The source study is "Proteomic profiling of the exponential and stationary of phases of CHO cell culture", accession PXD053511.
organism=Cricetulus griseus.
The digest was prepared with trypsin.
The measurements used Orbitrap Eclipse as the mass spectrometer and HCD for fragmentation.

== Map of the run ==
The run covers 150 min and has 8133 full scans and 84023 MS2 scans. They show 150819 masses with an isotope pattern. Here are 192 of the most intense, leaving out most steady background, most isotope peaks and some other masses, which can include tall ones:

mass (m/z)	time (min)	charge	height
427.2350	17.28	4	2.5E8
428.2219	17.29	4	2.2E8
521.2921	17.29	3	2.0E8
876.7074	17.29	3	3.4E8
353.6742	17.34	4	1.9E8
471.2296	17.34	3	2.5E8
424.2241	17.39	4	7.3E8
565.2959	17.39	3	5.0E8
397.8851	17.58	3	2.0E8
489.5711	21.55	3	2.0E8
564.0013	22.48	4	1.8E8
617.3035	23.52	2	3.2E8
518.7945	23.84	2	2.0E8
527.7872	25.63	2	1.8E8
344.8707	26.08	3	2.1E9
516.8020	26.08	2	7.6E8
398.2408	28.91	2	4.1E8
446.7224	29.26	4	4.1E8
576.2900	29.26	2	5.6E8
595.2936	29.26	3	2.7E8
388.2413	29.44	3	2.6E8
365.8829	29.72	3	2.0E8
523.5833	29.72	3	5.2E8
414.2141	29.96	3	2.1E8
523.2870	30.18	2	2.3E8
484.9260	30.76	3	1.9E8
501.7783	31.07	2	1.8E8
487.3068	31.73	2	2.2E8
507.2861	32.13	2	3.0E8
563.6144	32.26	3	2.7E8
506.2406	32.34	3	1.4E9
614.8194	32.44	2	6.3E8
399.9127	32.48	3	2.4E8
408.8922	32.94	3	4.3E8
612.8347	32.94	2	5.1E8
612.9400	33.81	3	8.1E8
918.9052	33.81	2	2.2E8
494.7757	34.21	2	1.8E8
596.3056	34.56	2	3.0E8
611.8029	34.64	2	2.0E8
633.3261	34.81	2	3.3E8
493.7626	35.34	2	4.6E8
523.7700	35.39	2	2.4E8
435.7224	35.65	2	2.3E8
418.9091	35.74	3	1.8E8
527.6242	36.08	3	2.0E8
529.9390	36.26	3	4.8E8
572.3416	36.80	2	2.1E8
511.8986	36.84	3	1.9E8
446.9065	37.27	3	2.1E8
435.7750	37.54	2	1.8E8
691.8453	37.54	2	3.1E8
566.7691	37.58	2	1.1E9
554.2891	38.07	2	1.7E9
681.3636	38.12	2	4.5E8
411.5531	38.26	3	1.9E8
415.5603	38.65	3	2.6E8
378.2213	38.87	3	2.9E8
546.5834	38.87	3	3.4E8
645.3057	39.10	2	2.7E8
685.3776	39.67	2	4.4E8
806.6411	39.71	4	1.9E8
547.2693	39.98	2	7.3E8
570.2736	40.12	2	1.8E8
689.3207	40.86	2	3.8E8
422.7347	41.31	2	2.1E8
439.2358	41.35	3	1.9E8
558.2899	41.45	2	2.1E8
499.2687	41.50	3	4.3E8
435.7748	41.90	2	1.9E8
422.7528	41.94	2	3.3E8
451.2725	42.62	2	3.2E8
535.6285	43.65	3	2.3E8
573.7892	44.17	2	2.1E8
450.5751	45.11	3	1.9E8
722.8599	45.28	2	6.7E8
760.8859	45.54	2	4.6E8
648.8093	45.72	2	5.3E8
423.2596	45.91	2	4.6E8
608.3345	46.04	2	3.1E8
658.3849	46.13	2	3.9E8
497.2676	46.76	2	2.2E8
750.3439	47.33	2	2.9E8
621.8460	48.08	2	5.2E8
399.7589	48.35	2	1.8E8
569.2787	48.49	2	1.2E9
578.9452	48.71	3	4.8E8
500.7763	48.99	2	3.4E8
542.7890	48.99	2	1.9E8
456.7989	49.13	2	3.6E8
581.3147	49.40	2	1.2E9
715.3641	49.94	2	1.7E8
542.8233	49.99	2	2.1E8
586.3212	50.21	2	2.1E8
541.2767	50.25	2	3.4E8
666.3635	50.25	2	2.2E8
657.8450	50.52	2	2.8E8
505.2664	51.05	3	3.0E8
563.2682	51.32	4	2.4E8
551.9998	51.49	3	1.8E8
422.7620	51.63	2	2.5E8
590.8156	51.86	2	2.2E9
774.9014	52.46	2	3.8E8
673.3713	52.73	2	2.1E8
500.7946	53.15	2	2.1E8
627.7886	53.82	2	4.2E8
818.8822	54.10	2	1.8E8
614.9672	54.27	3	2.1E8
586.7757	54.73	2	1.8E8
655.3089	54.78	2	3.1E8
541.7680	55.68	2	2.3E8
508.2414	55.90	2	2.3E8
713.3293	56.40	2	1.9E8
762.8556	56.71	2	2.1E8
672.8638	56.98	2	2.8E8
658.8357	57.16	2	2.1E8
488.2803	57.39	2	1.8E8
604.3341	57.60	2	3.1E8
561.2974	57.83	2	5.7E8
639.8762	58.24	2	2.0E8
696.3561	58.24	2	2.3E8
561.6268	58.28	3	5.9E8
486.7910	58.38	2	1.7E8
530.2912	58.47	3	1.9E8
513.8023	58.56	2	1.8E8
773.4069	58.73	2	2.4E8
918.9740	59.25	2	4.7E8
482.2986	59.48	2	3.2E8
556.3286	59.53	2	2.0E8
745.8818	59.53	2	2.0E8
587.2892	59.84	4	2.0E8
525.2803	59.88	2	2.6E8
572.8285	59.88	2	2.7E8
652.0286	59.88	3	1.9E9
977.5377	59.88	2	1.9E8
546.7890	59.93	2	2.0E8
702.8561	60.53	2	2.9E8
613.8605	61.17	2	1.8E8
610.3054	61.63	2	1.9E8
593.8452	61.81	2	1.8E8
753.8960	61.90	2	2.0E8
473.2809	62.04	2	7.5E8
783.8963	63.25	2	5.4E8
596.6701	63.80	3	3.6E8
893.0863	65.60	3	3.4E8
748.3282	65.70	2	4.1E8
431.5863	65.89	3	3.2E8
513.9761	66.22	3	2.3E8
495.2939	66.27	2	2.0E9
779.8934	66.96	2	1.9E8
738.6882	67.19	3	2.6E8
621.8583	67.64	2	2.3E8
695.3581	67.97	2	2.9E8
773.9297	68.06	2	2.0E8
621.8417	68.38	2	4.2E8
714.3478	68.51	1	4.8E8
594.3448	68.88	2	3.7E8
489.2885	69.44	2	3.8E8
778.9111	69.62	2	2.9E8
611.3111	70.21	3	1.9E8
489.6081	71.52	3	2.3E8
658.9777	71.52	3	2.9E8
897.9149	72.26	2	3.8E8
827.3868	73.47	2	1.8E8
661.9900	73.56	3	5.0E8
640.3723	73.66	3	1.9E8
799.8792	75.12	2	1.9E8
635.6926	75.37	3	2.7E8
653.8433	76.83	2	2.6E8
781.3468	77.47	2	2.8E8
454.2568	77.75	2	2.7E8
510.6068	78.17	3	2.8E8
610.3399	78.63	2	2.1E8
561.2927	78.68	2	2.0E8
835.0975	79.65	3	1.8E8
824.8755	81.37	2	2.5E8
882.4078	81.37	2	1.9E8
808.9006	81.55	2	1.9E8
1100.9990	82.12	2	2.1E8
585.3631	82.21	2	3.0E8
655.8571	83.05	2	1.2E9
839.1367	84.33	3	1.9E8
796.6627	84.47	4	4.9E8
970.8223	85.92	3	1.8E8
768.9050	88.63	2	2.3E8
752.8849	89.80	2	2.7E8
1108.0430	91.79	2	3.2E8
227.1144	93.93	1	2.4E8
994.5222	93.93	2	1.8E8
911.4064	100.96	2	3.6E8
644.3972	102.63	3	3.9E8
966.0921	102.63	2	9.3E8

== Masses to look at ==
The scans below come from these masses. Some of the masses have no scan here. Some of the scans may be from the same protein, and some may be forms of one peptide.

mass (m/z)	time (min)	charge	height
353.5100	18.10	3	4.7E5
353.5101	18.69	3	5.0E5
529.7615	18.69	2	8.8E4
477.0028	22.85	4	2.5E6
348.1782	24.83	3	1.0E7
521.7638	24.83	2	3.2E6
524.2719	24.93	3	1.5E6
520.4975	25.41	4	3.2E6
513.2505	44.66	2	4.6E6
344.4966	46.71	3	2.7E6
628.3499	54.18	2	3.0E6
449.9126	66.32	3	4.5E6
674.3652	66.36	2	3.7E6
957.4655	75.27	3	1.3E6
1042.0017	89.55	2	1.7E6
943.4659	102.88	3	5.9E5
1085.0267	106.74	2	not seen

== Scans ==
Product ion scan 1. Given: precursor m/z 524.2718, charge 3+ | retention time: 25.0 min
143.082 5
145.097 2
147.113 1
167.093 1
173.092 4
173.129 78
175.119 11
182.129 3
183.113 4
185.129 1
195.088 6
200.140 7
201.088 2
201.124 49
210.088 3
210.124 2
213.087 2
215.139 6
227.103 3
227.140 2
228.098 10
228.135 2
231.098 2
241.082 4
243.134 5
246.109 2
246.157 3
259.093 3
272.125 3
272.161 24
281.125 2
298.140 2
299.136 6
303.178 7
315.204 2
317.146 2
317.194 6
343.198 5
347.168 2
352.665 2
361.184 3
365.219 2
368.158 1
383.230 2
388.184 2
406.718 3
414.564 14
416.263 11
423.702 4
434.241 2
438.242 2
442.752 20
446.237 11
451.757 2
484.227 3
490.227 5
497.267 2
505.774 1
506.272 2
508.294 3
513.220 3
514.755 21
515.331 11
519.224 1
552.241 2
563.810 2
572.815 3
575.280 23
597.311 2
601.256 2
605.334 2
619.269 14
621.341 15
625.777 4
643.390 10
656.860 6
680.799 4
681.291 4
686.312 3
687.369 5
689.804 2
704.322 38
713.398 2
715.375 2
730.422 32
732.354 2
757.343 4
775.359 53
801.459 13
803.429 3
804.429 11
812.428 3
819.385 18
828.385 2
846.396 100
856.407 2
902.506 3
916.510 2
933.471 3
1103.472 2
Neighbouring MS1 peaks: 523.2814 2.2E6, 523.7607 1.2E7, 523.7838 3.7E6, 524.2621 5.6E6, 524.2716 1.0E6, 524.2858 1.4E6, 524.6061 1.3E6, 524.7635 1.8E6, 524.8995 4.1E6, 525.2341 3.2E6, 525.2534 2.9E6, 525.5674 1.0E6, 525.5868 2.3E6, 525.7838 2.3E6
Fragment ions: y1 at 147.113, y6 at 687.369, y8 at 916.510, y9 2+ at 508.294, y10 2+ at 572.815, y11 2+ at 621.341, y11 3+ at 414.564, y12 2+ at 656.860, y12 3+ at 438.242, b2 at 259.093, y10-H2O 2+ at 563.810, b2-H2O at 241.082, a2 at 231.098
Best match: EEAPEVTKPSQVEK, 0.90
Source protein: Microtubule-associated protein 1B isoform X2 (Map1b, A0A9J7GQS9)
Probable second peptide in the scan: GSTASQVLQR (2+), giving y1 at 175.119, b3 at 246.109, y2 at 303.178, b4 at 317.146, y3 at 416.263, y4 at 515.331, y5 at 643.390, y6 at 730.422, y7 at 801.459, y8 at 902.506

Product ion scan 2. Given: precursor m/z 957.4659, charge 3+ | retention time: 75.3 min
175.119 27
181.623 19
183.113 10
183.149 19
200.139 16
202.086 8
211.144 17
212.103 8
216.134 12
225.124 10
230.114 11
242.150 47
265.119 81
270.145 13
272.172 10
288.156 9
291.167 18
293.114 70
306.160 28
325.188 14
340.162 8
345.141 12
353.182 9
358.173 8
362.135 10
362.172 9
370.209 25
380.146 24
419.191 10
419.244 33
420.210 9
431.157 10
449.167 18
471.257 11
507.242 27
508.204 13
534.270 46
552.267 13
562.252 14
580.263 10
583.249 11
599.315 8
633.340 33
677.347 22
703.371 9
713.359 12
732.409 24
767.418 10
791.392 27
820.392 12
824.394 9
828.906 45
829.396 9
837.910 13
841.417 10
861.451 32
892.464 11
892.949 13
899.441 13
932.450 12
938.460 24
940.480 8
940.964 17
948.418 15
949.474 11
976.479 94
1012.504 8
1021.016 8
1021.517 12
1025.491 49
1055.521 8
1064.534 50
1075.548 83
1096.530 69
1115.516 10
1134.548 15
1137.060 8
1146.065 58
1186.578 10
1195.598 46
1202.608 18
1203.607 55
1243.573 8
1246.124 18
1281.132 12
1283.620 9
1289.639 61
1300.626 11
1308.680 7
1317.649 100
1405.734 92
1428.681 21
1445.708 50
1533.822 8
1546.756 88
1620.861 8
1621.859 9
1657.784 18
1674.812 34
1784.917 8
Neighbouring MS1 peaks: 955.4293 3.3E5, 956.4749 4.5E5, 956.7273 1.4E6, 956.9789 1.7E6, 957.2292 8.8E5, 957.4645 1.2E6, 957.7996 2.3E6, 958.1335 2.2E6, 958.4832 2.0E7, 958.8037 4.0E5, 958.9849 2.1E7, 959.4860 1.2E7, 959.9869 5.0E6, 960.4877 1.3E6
Fragment ions: y3 at 291.167, y4 at 420.210, y5 at 507.242, y7 at 677.347, y8 at 791.392, y9 at 938.460, y10 at 1025.491, y11 at 1096.530, y12 at 1195.598, y13 at 1308.680, y14 at 1405.734, y14 2+ at 703.371, y15 at 1533.822, y15 2+ at 767.418, y16 at 1620.861, y17 2+ at 892.464, y19 2+ at 1021.016, y20 2+ at 1064.534, y21 2+ at 1146.065, y22 2+ at 1202.608, y23 2+ at 1246.124, y24 2+ at 1289.639, b2 at 293.114, b3 at 380.146, b5 at 580.263, y2-H2O at 216.134, y19-NH3 2+ at 1012.504, y20-H2O 2+ at 1055.521, y21-H2O 2+ at 1137.060, y24-NH3 2+ at 1281.132, b3-H2O at 362.135, b4-H2O at 449.167, b5-H2O at 562.252, b14-H2O at 1657.784, b14-H2O 2+ at 829.396, a2 at 265.119, a5 at 552.267, internal PI-CO at 183.149, internal PI at 211.144, internal SSL-H2O at 270.145, internal SSL at 288.156, internal SQE at 345.141, internal YSQE at 508.204, y19 2+ isotope at 1021.517, y16 isotope at 1621.859
Best match: YESSLYSQEYSKPIVASFNGLSEGSK, 0.99
Source protein: Microtubule-associated protein 1B isoform X2 (Map1b, A0A9J7GQS9)

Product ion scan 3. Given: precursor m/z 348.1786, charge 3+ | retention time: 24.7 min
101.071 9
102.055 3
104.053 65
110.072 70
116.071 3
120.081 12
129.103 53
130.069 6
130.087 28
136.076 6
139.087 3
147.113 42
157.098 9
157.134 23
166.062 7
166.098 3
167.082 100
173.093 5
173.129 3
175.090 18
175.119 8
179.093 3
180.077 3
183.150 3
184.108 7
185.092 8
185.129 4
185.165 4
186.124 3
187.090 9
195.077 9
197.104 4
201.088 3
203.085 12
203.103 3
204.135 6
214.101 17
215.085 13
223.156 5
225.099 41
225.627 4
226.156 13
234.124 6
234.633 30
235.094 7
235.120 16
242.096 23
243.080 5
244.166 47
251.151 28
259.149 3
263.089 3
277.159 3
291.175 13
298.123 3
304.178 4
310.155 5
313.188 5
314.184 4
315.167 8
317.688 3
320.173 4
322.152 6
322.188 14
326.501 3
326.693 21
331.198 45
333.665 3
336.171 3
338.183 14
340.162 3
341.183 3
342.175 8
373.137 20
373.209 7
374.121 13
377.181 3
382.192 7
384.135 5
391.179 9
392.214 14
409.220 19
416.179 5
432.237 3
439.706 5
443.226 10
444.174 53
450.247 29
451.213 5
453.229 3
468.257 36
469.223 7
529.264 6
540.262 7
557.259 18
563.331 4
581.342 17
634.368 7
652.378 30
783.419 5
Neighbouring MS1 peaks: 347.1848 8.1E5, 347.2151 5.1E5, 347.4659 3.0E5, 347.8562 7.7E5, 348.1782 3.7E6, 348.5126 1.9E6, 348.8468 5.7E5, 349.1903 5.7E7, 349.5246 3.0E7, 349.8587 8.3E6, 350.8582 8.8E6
Fragment ions: y1 at 147.113, y2 at 244.166, y3 at 331.198, y4 at 468.257, y4 2+ at 234.633, y5 at 581.342, y5 2+ at 291.175, y6 at 652.378, y6 2+ at 326.693, y7 at 783.419, y7 2+ at 392.214, y1-H2O at 129.103, y1-NH3 at 130.087, y2-H2O at 226.156, y3-H2O at 313.188, y3-H2O 2+ at 157.098, y4-H2O at 450.247, y4-H2O 2+ at 225.627, y5-H2O at 563.331, y6-H2O at 634.368, y6-H2O 2+ at 317.688, b2-H2O at 242.096, b2-NH3 at 243.080, b3-H2O at 373.137, b3-NH3 at 374.121, b4-H2O at 444.174, b5-H2O at 557.259, b7-H2O 2+ at 391.179, b8-H2O 2+ at 439.706, a1 at 101.071, p-H2O 3+ at 342.175, internal AI-CO at 157.134, internal SP-H2O at 167.082, internal MA-CO at 175.090, internal SP at 185.092, internal AI at 185.129, internal HS-CO at 197.104, internal MA at 203.085, internal IH-CO at 223.156, internal HS at 225.099, internal MM-CO at 235.094, internal IH at 251.151, internal MM at 263.089, internal IHS-H2O at 320.173, internal HSP at 322.152, internal AIH at 322.188, internal IHS at 338.183, internal AIHS at 409.220, internal MAIH at 453.229, immonium M at 104.053, immonium H at 110.072
Best match: QMMAIHSPK, 0.99
Source protein: ATP synthase F(0) complex subunit a (MT-ATP6, P14413)

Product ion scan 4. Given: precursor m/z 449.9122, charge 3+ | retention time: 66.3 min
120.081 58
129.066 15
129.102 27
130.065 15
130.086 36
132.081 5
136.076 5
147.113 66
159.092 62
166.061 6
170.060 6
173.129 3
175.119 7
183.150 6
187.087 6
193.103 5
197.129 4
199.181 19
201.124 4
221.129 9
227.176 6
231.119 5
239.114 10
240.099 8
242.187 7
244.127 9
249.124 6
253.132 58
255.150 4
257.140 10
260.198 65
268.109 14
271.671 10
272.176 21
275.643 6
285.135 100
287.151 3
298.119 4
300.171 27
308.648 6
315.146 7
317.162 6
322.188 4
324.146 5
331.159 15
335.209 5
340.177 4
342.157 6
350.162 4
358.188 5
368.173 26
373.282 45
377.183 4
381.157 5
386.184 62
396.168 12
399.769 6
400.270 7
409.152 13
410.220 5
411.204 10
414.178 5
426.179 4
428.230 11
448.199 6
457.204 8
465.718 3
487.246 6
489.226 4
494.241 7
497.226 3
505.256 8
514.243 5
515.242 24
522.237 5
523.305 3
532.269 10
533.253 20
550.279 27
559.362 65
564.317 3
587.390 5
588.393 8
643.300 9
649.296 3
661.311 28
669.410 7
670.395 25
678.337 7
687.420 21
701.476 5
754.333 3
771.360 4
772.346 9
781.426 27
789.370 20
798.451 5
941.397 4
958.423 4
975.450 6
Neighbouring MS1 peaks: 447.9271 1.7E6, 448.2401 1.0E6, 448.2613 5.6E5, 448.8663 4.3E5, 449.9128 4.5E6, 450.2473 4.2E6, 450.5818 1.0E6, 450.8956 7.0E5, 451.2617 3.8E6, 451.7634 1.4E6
Fragment ions: y1 at 147.113, y2 at 260.198, y3 at 373.282, y4 at 559.362, y5 at 687.420, b2 at 285.135, b3 at 386.184, b4 at 533.253, b5 at 661.311, b5 2+ at 331.159, b6 at 789.370, b7 at 975.450, y1-H2O at 129.102, y1-NH3 at 130.086, y2-H2O at 242.187, y4-NH3 2+ at 271.671, y5-NH3 at 670.395, y6-NH3 at 798.451, b3-H2O at 368.173, b4-H2O at 515.242, b5-H2O at 643.300, b6-H2O at 771.360, b6-NH3 at 772.346, b7-NH3 at 958.423, a2 at 257.140, a3 at 358.188, a4 at 505.256, internal LI-CO at 199.181, internal TF-CO at 221.129, internal LI at 227.176, internal HT at 239.114, internal TF at 249.124, internal WL-CO at 272.176, internal QW-CO at 287.151, internal WL at 300.171, internal QW at 315.146, internal TFQ at 377.183, internal QWL at 428.230, internal HTFQ at 514.243, immonium F at 120.081, immonium W at 159.092
Best match: FHTFQQWLIK, 0.99
Source protein: ATP synthase F(0) complex subunit a (MT-ATP6, P14413)

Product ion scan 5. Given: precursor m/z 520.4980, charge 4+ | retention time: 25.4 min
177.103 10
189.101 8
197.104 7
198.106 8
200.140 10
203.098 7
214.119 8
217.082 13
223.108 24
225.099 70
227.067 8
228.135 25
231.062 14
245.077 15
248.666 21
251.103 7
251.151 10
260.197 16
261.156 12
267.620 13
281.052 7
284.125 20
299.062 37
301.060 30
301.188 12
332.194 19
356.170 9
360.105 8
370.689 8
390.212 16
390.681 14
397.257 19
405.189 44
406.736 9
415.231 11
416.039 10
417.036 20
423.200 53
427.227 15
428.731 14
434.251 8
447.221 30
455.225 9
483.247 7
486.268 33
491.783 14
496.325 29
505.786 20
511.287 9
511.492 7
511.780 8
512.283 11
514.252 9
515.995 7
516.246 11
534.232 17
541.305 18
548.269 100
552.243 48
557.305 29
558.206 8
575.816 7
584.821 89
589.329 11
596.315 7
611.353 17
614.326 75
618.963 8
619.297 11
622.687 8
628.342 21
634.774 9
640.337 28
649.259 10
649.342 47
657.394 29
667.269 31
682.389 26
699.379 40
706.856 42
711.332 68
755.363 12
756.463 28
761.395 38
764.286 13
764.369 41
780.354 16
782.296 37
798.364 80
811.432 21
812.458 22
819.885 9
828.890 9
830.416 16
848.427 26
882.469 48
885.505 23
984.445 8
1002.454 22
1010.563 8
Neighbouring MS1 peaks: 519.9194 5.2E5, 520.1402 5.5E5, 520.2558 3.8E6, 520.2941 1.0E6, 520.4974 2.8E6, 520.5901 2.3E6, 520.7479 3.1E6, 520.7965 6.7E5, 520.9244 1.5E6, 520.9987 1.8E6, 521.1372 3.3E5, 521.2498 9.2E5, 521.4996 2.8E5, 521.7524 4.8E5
Fragment ions: y2 at 260.197, y3 at 397.257, y4 at 496.325, y4 2+ at 248.666, y5 at 611.353, y6 at 682.389, y6 3+ at 228.135, y7 at 811.432, y8 at 882.469, y9 at 1010.563, y9 2+ at 505.786, y10 2+ at 541.305, y11 2+ at 584.821, y11 3+ at 390.212, y12 2+ at 649.342, y13 2+ at 706.856, y14 2+ at 764.369, y15 2+ at 828.890, y17 3+ at 618.963, b2 at 225.099, b4 at 423.200, b5 at 552.243, b6 at 667.269, b7 at 782.296, b12 2+ at 634.774, y11-H2O 2+ at 575.816, y12-H2O 2+ at 640.337, y14-H2O 2+ at 755.363, y15-H2O 2+ at 819.885, b4-H2O at 405.189, b4-H2O 2+ at 203.098, b5-H2O at 534.232, b5-H2O 2+ at 267.620, b6-H2O at 649.259, b7-H2O at 764.286, a2 at 197.104, p-H2O 4+ at 515.995, p-NH3 4+ at 516.246, internal AK at 200.140, internal ES at 217.082, internal ED-H2O at 227.067, internal DD at 231.062, internal ED at 245.077, internal HI at 251.151, internal EDD at 360.105, internal PTEDD at 558.206, y17 3+ isotope at 619.297
Best match: HSPTEDDESAKAEADVHIK, 0.99
Source protein: Microtubule-associated protein 1B isoform X2 (Map1b, A0A9J7GQS9)
Probable second peptide in the scan: KTGQAAGFSYTDANK (3+), giving y2 at 261.156, y3 at 332.194, b4 at 415.231, y4 at 447.221, b5 at 486.268, y5 at 548.269, b6 at 557.305, b7 at 614.326, y6 at 711.332, b8 at 761.395, y7 at 798.364, b9 at 848.427, y9 at 1002.454

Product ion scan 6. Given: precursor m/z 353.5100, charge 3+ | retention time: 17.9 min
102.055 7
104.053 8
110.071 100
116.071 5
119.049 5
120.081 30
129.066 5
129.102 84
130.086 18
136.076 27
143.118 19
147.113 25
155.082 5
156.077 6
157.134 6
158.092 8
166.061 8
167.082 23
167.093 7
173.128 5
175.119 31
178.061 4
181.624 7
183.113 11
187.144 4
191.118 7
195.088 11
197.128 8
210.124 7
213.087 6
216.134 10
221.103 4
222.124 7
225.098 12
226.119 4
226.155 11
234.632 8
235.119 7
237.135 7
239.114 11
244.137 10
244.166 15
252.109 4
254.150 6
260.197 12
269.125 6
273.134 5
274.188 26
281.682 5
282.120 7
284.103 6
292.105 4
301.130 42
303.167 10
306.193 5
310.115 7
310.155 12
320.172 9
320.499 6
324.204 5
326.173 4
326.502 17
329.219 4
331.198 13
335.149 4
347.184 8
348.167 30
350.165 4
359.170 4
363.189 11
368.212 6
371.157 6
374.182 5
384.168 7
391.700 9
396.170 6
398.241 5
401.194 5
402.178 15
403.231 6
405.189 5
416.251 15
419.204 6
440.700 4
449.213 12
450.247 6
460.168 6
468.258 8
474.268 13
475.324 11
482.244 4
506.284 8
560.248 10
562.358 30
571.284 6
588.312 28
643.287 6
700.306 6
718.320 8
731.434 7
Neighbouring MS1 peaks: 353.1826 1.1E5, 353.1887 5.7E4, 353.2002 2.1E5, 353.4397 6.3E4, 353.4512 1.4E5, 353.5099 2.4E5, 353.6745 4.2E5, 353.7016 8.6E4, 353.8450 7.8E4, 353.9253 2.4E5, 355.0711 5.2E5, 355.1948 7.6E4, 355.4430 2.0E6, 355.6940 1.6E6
Against scan 3, this peptide measures about 15.99 Da heavier. The peaks in common include scan 3's y1, y2, y3, y4 and y4 2+.
Fragment ions: y1 at 147.113, y2 at 244.166, y3 at 331.198, y4 at 468.258, y4 2+ at 234.632, y1-H2O at 129.102, y1-NH3 at 130.086, y2-H2O at 226.155, y4-H2O at 450.247, y4-NH3 2+ at 226.119, y7-NH3 2+ at 391.700, b4-H2O at 460.168, immonium M at 104.053, immonium H at 110.071
Best match: QMM(ox)AIHSPK, 0.85 / QM(ox)MAIHSPK, 0.10
Source protein: ATP synthase F(0) complex subunit a (MT-ATP6, P14413)

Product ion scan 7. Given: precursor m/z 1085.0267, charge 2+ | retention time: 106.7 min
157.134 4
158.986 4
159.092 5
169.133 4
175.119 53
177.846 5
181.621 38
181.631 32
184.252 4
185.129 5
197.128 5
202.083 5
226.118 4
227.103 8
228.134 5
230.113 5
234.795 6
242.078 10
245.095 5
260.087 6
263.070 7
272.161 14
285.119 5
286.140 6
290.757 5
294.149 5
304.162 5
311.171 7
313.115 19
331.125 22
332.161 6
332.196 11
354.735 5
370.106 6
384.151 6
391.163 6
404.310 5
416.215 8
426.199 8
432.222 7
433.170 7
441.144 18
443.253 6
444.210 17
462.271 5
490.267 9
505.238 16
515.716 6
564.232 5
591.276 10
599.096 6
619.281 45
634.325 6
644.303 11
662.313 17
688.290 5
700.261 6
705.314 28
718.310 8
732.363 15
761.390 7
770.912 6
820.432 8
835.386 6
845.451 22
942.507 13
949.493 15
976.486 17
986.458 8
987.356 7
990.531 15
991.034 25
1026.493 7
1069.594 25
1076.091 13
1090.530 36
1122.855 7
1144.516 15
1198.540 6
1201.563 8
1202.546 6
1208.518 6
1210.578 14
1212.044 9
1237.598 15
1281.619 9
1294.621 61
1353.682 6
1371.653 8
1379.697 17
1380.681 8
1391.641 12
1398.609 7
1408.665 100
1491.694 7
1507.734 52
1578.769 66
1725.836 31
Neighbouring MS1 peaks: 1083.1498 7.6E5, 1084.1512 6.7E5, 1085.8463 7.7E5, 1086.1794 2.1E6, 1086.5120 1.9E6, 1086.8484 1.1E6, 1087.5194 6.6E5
Fragment ions: y1 at 175.119, y2 at 304.162, y5 at 505.238, y6 at 619.281, y7 at 732.363, y8 at 845.451, y9 at 976.486, y10 at 1090.530, y11 at 1237.598, y12 at 1294.621, y13 at 1408.665, y14 at 1507.734, y15 at 1578.769, y16 at 1725.836, b3 at 260.087, b4 at 331.125, b5 at 444.210, b6 at 591.276, b7 at 662.313, b8 at 761.390, y13-NH3 at 1391.641, b3-H2O at 242.078, b4-H2O at 313.115, b5-H2O at 426.199, b7-H2O at 644.303, a5 at 416.215, internal AL-CO at 157.134, internal AL at 185.129, internal GGS at 202.083, internal IN at 228.134, internal SAL at 272.161, internal ALF at 332.196, internal FAVN at 432.222
Best match: GDSALFAVNGFNMLINGGSER, 0.99
Source protein: Microtubule-associated protein 1B isoform X2 (Map1b, A0A9J7GQS9)

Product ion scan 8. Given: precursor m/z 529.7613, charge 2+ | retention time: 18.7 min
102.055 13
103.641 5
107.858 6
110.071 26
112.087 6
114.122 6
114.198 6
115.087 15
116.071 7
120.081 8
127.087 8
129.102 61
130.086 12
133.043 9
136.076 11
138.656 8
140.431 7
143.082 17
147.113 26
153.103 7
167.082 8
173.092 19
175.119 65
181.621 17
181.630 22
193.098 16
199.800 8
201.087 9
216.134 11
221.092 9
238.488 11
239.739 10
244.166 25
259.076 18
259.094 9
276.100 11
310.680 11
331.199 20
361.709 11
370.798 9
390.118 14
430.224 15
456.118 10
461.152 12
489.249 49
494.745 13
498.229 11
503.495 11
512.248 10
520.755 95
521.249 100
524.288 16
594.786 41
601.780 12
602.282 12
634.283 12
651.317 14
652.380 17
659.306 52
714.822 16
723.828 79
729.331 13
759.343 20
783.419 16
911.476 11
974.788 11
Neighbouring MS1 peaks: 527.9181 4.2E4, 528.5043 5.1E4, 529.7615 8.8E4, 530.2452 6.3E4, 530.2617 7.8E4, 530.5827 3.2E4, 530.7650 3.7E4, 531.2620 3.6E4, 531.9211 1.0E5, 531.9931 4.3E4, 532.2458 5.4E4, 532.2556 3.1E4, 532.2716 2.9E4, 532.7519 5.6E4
Same neutral mass as scan 6, in a different charge state. A modification may sit on another residue here, which would move the fragments between the two sites. The peaks in common include scan 6's y1, y2 and y3.
Fragment ions: y1 at 147.113, y2 at 244.166, y3 at 331.199, y6 at 652.380, y7 at 783.419, b2 at 276.100, y1-H2O at 129.102, y1-NH3 at 130.086, b2-NH3 at 259.076, b3-NH3 at 390.118, b4-NH3 at 461.152, p-H2O 2+ at 520.755, p-NH3 2+ at 521.249, immonium H at 110.071
Best match: QM(ox)MAIHSPK, 0.99
Source protein: ATP synthase F(0) complex subunit a (MT-ATP6, P14413)

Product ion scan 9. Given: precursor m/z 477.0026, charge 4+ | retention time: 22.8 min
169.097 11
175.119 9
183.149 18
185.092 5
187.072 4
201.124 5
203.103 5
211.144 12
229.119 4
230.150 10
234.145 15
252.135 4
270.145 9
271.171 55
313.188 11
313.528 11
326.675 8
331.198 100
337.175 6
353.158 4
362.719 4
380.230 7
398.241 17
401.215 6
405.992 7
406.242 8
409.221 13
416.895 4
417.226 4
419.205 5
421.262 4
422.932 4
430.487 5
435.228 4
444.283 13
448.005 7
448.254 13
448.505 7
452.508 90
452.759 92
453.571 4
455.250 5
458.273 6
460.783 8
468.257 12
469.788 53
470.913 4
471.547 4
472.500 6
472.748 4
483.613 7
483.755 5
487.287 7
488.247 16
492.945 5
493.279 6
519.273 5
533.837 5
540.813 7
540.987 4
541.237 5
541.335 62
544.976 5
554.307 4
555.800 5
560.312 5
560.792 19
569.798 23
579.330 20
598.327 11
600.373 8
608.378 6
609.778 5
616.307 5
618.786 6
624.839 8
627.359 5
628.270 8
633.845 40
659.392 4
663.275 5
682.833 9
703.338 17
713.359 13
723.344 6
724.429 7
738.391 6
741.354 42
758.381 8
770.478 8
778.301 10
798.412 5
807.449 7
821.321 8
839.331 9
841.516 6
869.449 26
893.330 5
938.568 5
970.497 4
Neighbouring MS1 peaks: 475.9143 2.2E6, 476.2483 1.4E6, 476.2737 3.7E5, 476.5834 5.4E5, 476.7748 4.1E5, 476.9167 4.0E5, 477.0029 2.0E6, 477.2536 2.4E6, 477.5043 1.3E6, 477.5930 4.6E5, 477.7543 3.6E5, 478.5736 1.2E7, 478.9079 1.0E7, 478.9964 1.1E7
Fragment ions: y2 at 234.145, y3 at 331.198, y4 at 444.283, y5 at 541.335, y5 2+ at 271.171, y7 at 770.478, y8 at 841.516, y8 2+ at 421.262, y9 at 938.568, y9 2+ at 469.788, y9 3+ at 313.528, y10 2+ at 533.837, y12 3+ at 422.932, y15 4+ at 430.487, b2 at 187.072, b7 at 839.331, b11 2+ at 618.786, b12 2+ at 682.833, y3-H2O at 313.188, y9-H2O 2+ at 460.783, b5-H3PO4 at 541.237, b6-H3PO4 at 628.270, b7-H3PO4 at 741.354, b7-H2O at 821.321, b8-H3PO4 at 869.449, b8-H3PO4 2+ at 435.228, b9-H3PO4 2+ at 483.755, b10-H3PO4 2+ at 519.273, b11-H3PO4 2+ at 569.798, b11-H2O 2+ at 609.778, b12-H3PO4 2+ at 633.845, p-H3PO4 4+ at 452.508, p-H2O 4+ at 472.500, p-NH3 4+ at 472.748, internal PA at 169.097, internal PL-CO at 183.149, internal PS at 185.092, internal SL at 201.124, internal PL at 211.144, internal TK at 230.150, internal PAT-H2O at 252.135, internal PAT at 270.145, internal KPAT at 398.241, internal PATKPL at 608.378, p-H3PO4 4+ isotope at 452.759
Best match: ADS(ph)RESLKPATKPLPSK, 0.70 / ADSRES(ph)LKPATKPLPSK, 0.25
Source protein: Microtubule-associated protein 1B isoform X2 (Map1b, A0A9J7GQS9)

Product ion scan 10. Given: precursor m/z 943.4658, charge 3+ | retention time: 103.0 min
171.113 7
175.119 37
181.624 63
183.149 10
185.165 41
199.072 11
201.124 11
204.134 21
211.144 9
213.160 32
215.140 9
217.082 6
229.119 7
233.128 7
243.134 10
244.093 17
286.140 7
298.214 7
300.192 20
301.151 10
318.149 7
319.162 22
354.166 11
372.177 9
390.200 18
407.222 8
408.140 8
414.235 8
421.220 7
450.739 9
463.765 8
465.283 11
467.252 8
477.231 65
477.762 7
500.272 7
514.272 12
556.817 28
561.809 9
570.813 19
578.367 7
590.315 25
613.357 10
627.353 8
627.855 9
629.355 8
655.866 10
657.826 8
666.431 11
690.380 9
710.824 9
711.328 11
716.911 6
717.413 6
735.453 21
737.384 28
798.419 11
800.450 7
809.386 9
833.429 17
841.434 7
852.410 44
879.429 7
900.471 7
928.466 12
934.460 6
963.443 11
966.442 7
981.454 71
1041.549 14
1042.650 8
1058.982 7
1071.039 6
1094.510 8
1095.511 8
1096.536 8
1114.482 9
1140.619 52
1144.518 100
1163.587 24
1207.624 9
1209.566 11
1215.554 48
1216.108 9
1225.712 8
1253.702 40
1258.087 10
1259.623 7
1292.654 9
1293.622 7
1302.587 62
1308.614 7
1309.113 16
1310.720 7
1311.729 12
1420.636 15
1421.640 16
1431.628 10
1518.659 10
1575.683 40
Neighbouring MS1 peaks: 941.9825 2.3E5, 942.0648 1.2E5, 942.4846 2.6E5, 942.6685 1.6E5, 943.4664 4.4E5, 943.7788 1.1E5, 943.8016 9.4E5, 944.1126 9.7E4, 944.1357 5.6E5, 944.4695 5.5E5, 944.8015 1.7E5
Fragment ions: y2 at 204.134, y3 at 319.162, y4 at 390.200, y5 at 477.231, y6 at 590.315, y7 at 737.384, y8 at 852.410, y9 at 981.454, y10 at 1144.518, y11 at 1215.554, y12 at 1302.587, y13 at 1431.628, y14 at 1518.659, y15 at 1575.683, y24 2+ at 1308.614, b2 at 213.160, b3 at 300.192, b6 at 666.431, b7 at 833.429, b9 2+ at 514.272, b10 at 1140.619, b10 2+ at 570.813, b11 at 1253.702, b11 2+ at 627.353, b12 at 1310.720, b12 2+ at 655.866, y3-H2O at 301.151, y9-H2O at 963.443, y23-H3PO4 2+ at 1216.108, y24-H3PO4 2+ at 1259.623, b7-H3PO4 at 735.453, b9-H3PO4 2+ at 465.283, b10-H3PO4 at 1042.650, b10-H2O 2+ at 561.809, b11-H3PO4 2+ at 578.367, b13-H2O 2+ at 690.380, b15-H2O 2+ at 798.419, b25-H3PO4 2+ at 1292.654, a2 at 185.165, a11 at 1225.712, internal IG at 171.113, internal PL-CO at 183.149, internal SE-H2O at 199.072, internal LS at 201.124, internal PL at 211.144, internal SE at 217.082, internal ADG at 244.093, internal YED at 408.140, b11 2+ isotope at 627.855, y24 2+ isotope at 1309.113
Best match: VLSPLRS(ph)PPLIGSESAYEDFLSADGK, 0.98
Source protein: Microtubule-associated protein 1B isoform X2 (Map1b, A0A9J7GQS9)

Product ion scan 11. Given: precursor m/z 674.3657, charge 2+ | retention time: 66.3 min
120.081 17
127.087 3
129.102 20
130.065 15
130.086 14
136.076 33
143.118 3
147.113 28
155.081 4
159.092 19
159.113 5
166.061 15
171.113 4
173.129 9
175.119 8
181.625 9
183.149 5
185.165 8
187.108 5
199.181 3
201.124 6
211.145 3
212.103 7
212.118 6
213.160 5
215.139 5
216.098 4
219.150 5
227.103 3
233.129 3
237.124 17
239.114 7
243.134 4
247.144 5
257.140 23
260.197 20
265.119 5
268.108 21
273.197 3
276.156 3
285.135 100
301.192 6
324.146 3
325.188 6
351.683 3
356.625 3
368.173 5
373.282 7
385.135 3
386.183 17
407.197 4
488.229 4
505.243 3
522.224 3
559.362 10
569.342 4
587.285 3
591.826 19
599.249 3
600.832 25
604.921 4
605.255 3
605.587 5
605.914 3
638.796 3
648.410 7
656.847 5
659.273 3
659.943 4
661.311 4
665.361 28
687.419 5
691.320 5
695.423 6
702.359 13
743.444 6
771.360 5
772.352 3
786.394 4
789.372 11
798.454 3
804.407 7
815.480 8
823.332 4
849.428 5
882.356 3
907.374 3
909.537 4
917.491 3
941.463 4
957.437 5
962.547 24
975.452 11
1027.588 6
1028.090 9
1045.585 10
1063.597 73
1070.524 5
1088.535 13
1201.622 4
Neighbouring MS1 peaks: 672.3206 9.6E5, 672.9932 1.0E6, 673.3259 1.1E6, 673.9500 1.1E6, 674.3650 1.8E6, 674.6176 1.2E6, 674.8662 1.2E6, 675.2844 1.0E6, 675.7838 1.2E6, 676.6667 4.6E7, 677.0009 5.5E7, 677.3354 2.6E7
The same neutral mass as scan 4, at another charge and at about the same time. Recurring here: that scan's b5, b6, b7, y1, y2, y3, y4 and y5.
Fragment ions: y1 at 147.113, y2 at 260.197, y3 at 373.282, y4 at 559.362, y5 at 687.419, y6 at 815.480, y7 at 962.547, y8 at 1063.597, y9 2+ at 600.832, b2 at 285.135, b3 at 386.183, b5 at 661.311, b6 at 789.372, b7 at 975.452, b7 2+ at 488.229, b8 at 1088.535, b9 at 1201.622, y1-H2O at 129.102, y1-NH3 at 130.086, y6-NH3 at 798.454, y8-H2O at 1045.585, y9-H2O 2+ at 591.826, b3-H2O at 368.173, b6-H2O at 771.360, b7-H2O at 957.437, b8-H2O at 1070.524, a2 at 257.140, p-H2O 2+ at 665.361, internal HT at 239.114, internal TFQQ at 505.243, immonium F at 120.081, immonium W at 159.092
Best match: FHTFQQWLIK, 0.99
Source protein: ATP synthase F(0) complex subunit a (MT-ATP6, P14413)

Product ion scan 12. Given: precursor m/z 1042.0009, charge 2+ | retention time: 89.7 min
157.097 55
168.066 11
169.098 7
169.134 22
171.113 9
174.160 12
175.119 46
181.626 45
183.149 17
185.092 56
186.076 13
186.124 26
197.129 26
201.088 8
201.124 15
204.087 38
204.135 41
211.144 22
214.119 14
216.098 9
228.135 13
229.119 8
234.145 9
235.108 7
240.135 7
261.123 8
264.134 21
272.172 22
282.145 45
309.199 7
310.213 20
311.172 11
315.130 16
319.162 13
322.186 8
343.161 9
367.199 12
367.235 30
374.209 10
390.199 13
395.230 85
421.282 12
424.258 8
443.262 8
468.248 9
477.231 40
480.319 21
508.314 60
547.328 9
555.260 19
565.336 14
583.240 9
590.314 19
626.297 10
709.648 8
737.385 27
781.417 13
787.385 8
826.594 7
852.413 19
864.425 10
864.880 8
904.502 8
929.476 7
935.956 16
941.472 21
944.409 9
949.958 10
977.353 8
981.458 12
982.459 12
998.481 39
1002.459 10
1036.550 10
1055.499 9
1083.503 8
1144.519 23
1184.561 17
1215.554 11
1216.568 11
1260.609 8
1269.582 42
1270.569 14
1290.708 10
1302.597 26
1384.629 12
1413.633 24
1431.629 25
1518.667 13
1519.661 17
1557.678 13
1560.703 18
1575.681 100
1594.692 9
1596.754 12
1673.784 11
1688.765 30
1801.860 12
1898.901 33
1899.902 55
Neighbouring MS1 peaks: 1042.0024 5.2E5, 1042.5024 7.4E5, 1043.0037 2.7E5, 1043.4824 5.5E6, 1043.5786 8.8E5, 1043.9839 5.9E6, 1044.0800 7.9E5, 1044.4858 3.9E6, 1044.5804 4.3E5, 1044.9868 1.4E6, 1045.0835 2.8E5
Relative to scan 10, this peptide measures about 745.39 Da lighter. Recurring here: scan 10's y8, y9, y10, y11, y12, y13, y14 and y15. Shifted by that mass: that scan's b10 to 395.230 (b4 here), b11 to 508.314 (b5 here), b12 to 565.336 (b6 here).
Fragment ions: y2 at 204.135, y3 at 319.162, y4 at 390.199, y5 at 477.231, y6 at 590.314, y7 at 737.385, y8 at 852.413, y9 at 981.458, y10 at 1144.519, y11 at 1215.554, y12 at 1302.597, y13 at 1431.629, y14 at 1518.667, y15 at 1575.681, y16 at 1688.765, y17 at 1801.860, y18 at 1898.901, y18 2+ at 949.958, y19 2+ at 998.481, b2 at 185.092, b3 at 282.145, b4 at 395.230, b5 at 508.314, b6 at 565.336, b8 at 781.417, y2-H2O at 186.124, y13-H2O at 1413.633, y15-H2O at 1557.678, b3-H2O at 264.134, b6-H2O at 547.328, a2 at 157.097, a4 at 367.235, a5 at 480.319, internal IG at 171.113, internal PL-CO at 183.149, internal LS at 201.124, internal PL at 211.144, internal AY at 235.108, internal PPLI at 421.282, y9 isotope at 982.459, y11 isotope at 1216.568, y14 isotope at 1519.661, y18 isotope at 1899.902
Best match: SPPLIGSESAYEDFLSADGK, 0.99
Source protein: Microtubule-associated protein 1B isoform X2 (Map1b, A0A9J7GQS9)
Probable second peptide in the scan: NVPVLFNDTETNLAGMYGK (2+), giving b2 at 214.119, b3 at 311.172, y3 at 367.199, y5 at 555.260, y6 at 626.297, y11 at 1184.561, y14 at 1560.703, y15 at 1673.784

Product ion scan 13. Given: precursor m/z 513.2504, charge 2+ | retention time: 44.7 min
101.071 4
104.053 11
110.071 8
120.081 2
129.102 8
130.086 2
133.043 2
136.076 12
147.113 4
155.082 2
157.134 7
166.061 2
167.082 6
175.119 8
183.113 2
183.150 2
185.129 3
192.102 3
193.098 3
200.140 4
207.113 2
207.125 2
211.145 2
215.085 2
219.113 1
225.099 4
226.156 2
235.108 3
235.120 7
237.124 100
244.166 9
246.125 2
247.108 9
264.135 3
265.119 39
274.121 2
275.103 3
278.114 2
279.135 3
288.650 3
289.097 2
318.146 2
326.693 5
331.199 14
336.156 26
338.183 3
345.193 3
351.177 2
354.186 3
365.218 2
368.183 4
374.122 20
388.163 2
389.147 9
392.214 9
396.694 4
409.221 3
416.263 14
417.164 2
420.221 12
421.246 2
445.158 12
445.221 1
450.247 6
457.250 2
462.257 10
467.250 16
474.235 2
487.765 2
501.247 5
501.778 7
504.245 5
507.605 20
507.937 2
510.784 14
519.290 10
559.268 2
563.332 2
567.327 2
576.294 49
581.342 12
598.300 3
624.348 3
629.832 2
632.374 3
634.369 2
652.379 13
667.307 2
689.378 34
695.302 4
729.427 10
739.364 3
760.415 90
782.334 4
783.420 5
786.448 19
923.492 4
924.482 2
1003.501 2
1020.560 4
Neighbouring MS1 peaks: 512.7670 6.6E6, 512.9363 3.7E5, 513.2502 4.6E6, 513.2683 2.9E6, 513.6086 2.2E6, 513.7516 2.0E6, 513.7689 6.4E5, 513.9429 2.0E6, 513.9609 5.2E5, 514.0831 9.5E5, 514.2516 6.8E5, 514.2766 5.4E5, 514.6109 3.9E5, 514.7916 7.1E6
Compared with scan 3, this peptide measures about 17.03 Da lighter. The peaks in common include scan 3's y1, y2, y3, y5, y6, y6 2+, y7 and y7 2+.
Fragment ions: y1 at 147.113, y2 at 244.166, y3 at 331.199, y5 at 581.342, y6 at 652.379, y6 2+ at 326.693, y7 at 783.420, y7 2+ at 392.214, b3 at 374.122, b4 at 445.158, b6 at 695.302, b7 at 782.334, y1-H2O at 129.102, y1-NH3 at 130.086, y2-H2O at 226.156, y4-H2O at 450.247, y5-H2O at 563.332, y6-H2O at 634.369, a2 at 215.085, a4 at 417.164, a6 at 667.307, p-H2O 2+ at 504.245, immonium Q at 101.071, immonium M at 104.053, immonium H at 110.071
Best match: (pyro)-QMMAIHSPK, 0.99
Source protein: ATP synthase F(0) complex subunit a (MT-ATP6, P14413)
Probable second peptide in the scan: QYNIPHGPIVGSTR (3+), giving y1 at 175.119, y4 at 420.221, y5 at 519.290, y6 at 632.374, y7 at 729.427, y8 at 786.448, y10 at 1020.560

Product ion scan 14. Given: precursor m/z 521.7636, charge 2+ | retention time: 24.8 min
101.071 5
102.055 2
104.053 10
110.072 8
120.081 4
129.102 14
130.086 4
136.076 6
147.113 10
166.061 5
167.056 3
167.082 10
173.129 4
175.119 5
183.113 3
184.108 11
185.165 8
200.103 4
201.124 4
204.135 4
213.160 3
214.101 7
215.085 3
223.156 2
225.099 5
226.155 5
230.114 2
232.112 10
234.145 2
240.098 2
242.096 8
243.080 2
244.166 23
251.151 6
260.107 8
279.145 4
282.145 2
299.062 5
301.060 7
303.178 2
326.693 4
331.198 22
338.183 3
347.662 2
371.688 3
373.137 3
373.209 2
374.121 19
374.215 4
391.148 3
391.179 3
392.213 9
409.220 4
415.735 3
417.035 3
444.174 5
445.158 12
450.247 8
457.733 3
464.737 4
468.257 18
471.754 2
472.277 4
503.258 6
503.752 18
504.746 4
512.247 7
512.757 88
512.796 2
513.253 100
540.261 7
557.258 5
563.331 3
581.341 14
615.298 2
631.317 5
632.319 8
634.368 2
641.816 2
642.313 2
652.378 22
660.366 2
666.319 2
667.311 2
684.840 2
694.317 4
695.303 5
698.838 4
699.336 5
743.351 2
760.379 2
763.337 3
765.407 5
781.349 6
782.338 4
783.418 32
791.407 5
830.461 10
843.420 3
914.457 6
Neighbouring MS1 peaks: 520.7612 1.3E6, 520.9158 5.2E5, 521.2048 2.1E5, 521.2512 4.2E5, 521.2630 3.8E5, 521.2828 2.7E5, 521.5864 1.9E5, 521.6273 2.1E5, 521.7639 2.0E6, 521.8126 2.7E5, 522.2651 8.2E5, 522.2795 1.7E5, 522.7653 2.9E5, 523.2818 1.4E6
The same neutral mass as scan 3, in a different charge state and at about the same time. Recurring here: scan 3's y2, y3, y4, y5, y6, y6 2+, y7 and y7 2+.
Fragment ions: y1 at 147.113, y2 at 244.166, y3 at 331.198, y4 at 468.257, y5 at 581.341, y6 at 652.378, y6 2+ at 326.693, y7 at 783.418, y7 2+ at 392.213, y8 at 914.457, y8 2+ at 457.733, b2 at 260.107, b3 at 391.148, y1-H2O at 129.102, y1-NH3 at 130.086, y2-H2O at 226.155, y4-H2O at 450.247, y5-H2O at 563.331, y6-H2O at 634.368, y7-H2O at 765.407, b2-H2O at 242.096, b2-NH3 at 243.080, b3-H2O at 373.137, b3-NH3 at 374.121, b4-H2O at 444.174, b4-NH3 at 445.158, b5-H2O at 557.258, b6-H2O at 694.317, b6-NH3 at 695.303, b6-H2O 2+ at 347.662, b7-H2O at 781.349, b7-NH3 at 782.338, b7-H2O 2+ at 391.179, a1 at 101.071, a2 at 232.112, p-H2O 2+ at 512.757, p-NH3 2+ at 513.253, internal IH-CO at 223.156, internal HS at 225.099, internal IH at 251.151, internal IHS at 338.183, internal AIHS at 409.220, immonium M at 104.053, immonium H at 110.072
Best match: QMMAIHSPK, 0.99
Source protein: ATP synthase F(0) complex subunit a (MT-ATP6, P14413)

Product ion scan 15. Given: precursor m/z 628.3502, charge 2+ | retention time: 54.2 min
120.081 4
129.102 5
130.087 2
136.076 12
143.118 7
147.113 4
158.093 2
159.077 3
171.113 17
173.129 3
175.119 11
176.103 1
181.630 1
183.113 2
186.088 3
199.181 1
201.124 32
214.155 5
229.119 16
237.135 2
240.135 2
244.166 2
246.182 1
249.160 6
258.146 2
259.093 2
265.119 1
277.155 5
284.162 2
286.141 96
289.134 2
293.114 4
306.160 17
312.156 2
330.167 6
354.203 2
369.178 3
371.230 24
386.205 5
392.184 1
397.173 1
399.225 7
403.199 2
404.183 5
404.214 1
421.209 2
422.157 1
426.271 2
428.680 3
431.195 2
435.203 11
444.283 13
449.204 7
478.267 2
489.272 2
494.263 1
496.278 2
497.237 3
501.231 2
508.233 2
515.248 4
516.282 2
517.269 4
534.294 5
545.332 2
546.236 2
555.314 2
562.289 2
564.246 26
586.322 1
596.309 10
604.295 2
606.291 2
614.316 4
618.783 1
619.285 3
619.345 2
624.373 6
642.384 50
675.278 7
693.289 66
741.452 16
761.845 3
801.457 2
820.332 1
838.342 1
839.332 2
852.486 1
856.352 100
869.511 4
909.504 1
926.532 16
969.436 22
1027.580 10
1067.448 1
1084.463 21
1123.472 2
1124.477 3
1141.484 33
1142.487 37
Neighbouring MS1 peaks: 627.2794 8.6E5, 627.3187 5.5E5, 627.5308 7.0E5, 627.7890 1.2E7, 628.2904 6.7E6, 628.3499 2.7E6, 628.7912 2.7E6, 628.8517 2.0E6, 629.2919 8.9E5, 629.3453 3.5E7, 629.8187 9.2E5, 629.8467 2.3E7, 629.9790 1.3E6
Fragment ions: y1 at 147.113, y2 at 246.182, y4 at 444.283, y5 at 545.332, y6 at 642.384, y7 at 741.452, y7 2+ at 371.230, y8 at 869.511, y9 at 926.532, y10 at 1027.580, b2 at 229.119, b3 at 330.167, b5 at 515.248, b6 at 614.316, y1-H2O at 129.102, y1-NH3 at 130.087, y4-H2O at 426.271, y6-H2O at 624.373, y8-NH3 at 852.486, y9-NH3 at 909.504, b3-H2O at 312.156, b4-H2O at 369.178, b5-H2O at 497.237, b6-H2O at 596.309, a2 at 201.124, a6 at 586.322, p-H2O 2+ at 619.345, internal TGQV at 386.205, internal PTPTV at 496.278
Best match: DLTGQVPTPTVK, 0.99
Source protein: Microtubule-associated protein 1B isoform X2 (Map1b, A0A9J7GQS9)
Probable second peptide in the scan: LGDLYEEEMR (2+), giving b2 at 171.113, y1 at 175.119, b3 at 286.141, y2 at 306.160, b4 at 399.225, y3 at 435.203, b5 at 562.289, y4 at 564.246, y5 at 693.289, y6 at 856.352, y7 at 969.436, y8 at 1084.463, y9 at 1141.484

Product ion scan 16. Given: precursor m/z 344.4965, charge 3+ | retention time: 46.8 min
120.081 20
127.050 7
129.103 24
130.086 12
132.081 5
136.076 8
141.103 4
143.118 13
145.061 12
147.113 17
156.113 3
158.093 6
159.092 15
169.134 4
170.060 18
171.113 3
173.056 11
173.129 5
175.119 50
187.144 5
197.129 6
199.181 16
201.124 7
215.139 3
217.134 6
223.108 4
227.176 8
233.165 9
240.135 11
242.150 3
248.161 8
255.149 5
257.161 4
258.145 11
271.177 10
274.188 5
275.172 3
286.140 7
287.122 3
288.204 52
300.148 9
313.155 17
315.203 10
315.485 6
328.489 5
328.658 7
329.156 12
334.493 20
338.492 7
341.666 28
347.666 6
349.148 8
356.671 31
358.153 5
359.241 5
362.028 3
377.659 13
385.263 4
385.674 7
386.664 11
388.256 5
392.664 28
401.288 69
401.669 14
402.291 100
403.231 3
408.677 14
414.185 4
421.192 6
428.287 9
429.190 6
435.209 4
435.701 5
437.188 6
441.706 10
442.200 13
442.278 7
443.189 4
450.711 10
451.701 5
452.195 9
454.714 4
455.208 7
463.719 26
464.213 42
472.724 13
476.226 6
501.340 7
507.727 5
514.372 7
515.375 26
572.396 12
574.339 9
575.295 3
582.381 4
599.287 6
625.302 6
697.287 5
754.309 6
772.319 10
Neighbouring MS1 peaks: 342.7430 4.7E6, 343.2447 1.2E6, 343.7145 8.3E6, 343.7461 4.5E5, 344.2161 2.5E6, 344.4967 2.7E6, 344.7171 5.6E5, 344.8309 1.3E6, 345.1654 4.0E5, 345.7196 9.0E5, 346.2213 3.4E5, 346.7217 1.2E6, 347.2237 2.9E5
Fragment ions: y1 at 147.113, y7 2+ at 452.195, b2 at 258.145, b5 at 697.287, b5 2+ at 349.148, b7 2+ at 443.189, y1-H2O at 129.103, y1-NH3 at 130.086, b2-H2O at 240.135, p-H2O 3+ at 338.492, immonium Y at 136.076
Best match: KEM(ox)YETSK, 0.90
Source protein: Uncharacterized protein (I79_002671, G3GY18)

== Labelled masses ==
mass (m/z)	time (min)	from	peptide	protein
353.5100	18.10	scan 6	QMM(ox)AIHSPK (site uncertain)	MT-ATP6
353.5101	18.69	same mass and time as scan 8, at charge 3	QM(ox)MAIHSPK	MT-ATP6
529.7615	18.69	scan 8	QM(ox)MAIHSPK	MT-ATP6
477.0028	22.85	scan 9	ADS(ph)RESLKPATKPLPSK (site uncertain)	Map1b
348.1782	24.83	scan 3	QMMAIHSPK	MT-ATP6
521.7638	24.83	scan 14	QMMAIHSPK	MT-ATP6
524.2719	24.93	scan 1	EEAPEVTKPSQVEK	Map1b
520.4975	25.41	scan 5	HSPTEDDESAKAEADVHIK	Map1b
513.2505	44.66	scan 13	(pyro)-QMMAIHSPK	MT-ATP6
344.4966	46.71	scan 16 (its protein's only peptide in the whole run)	KEM(ox)YETSK	Uncharacterized protein (G3GY18) (rests on one peptide)
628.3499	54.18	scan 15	DLTGQVPTPTVK	Map1b
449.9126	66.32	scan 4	FHTFQQWLIK	MT-ATP6
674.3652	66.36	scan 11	FHTFQQWLIK	MT-ATP6
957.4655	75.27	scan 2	YESSLYSQEYSKPIVASFNGLSEGSK	Map1b
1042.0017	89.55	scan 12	SPPLIGSESAYEDFLSADGK	Map1b
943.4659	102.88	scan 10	VLSPLRS(ph)PPLIGSESAYEDFLSADGK	Map1b
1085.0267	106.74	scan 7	GDSALFAVNGFNMLINGGSER	Map1b

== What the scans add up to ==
- Scans 1, 2, 5, 7, 9, 10, 12 and 15: 8 peptides of Microtubule-associated protein 1B isoform X2 (Map1b, A0A9J7GQS9). These scans cover residues 307-327, 557-568, 576-592, 600-613, 1005-1023, 1201-1226 and 1429-1454 of its 2499 residues.
- Scans 3, 4, 6, 8, 11, 13 and 14: 2 peptides of ATP synthase F(0) complex subunit a (MT-ATP6, P14413). These scans cover residues 42-51 and 56-64 of its 226 residues.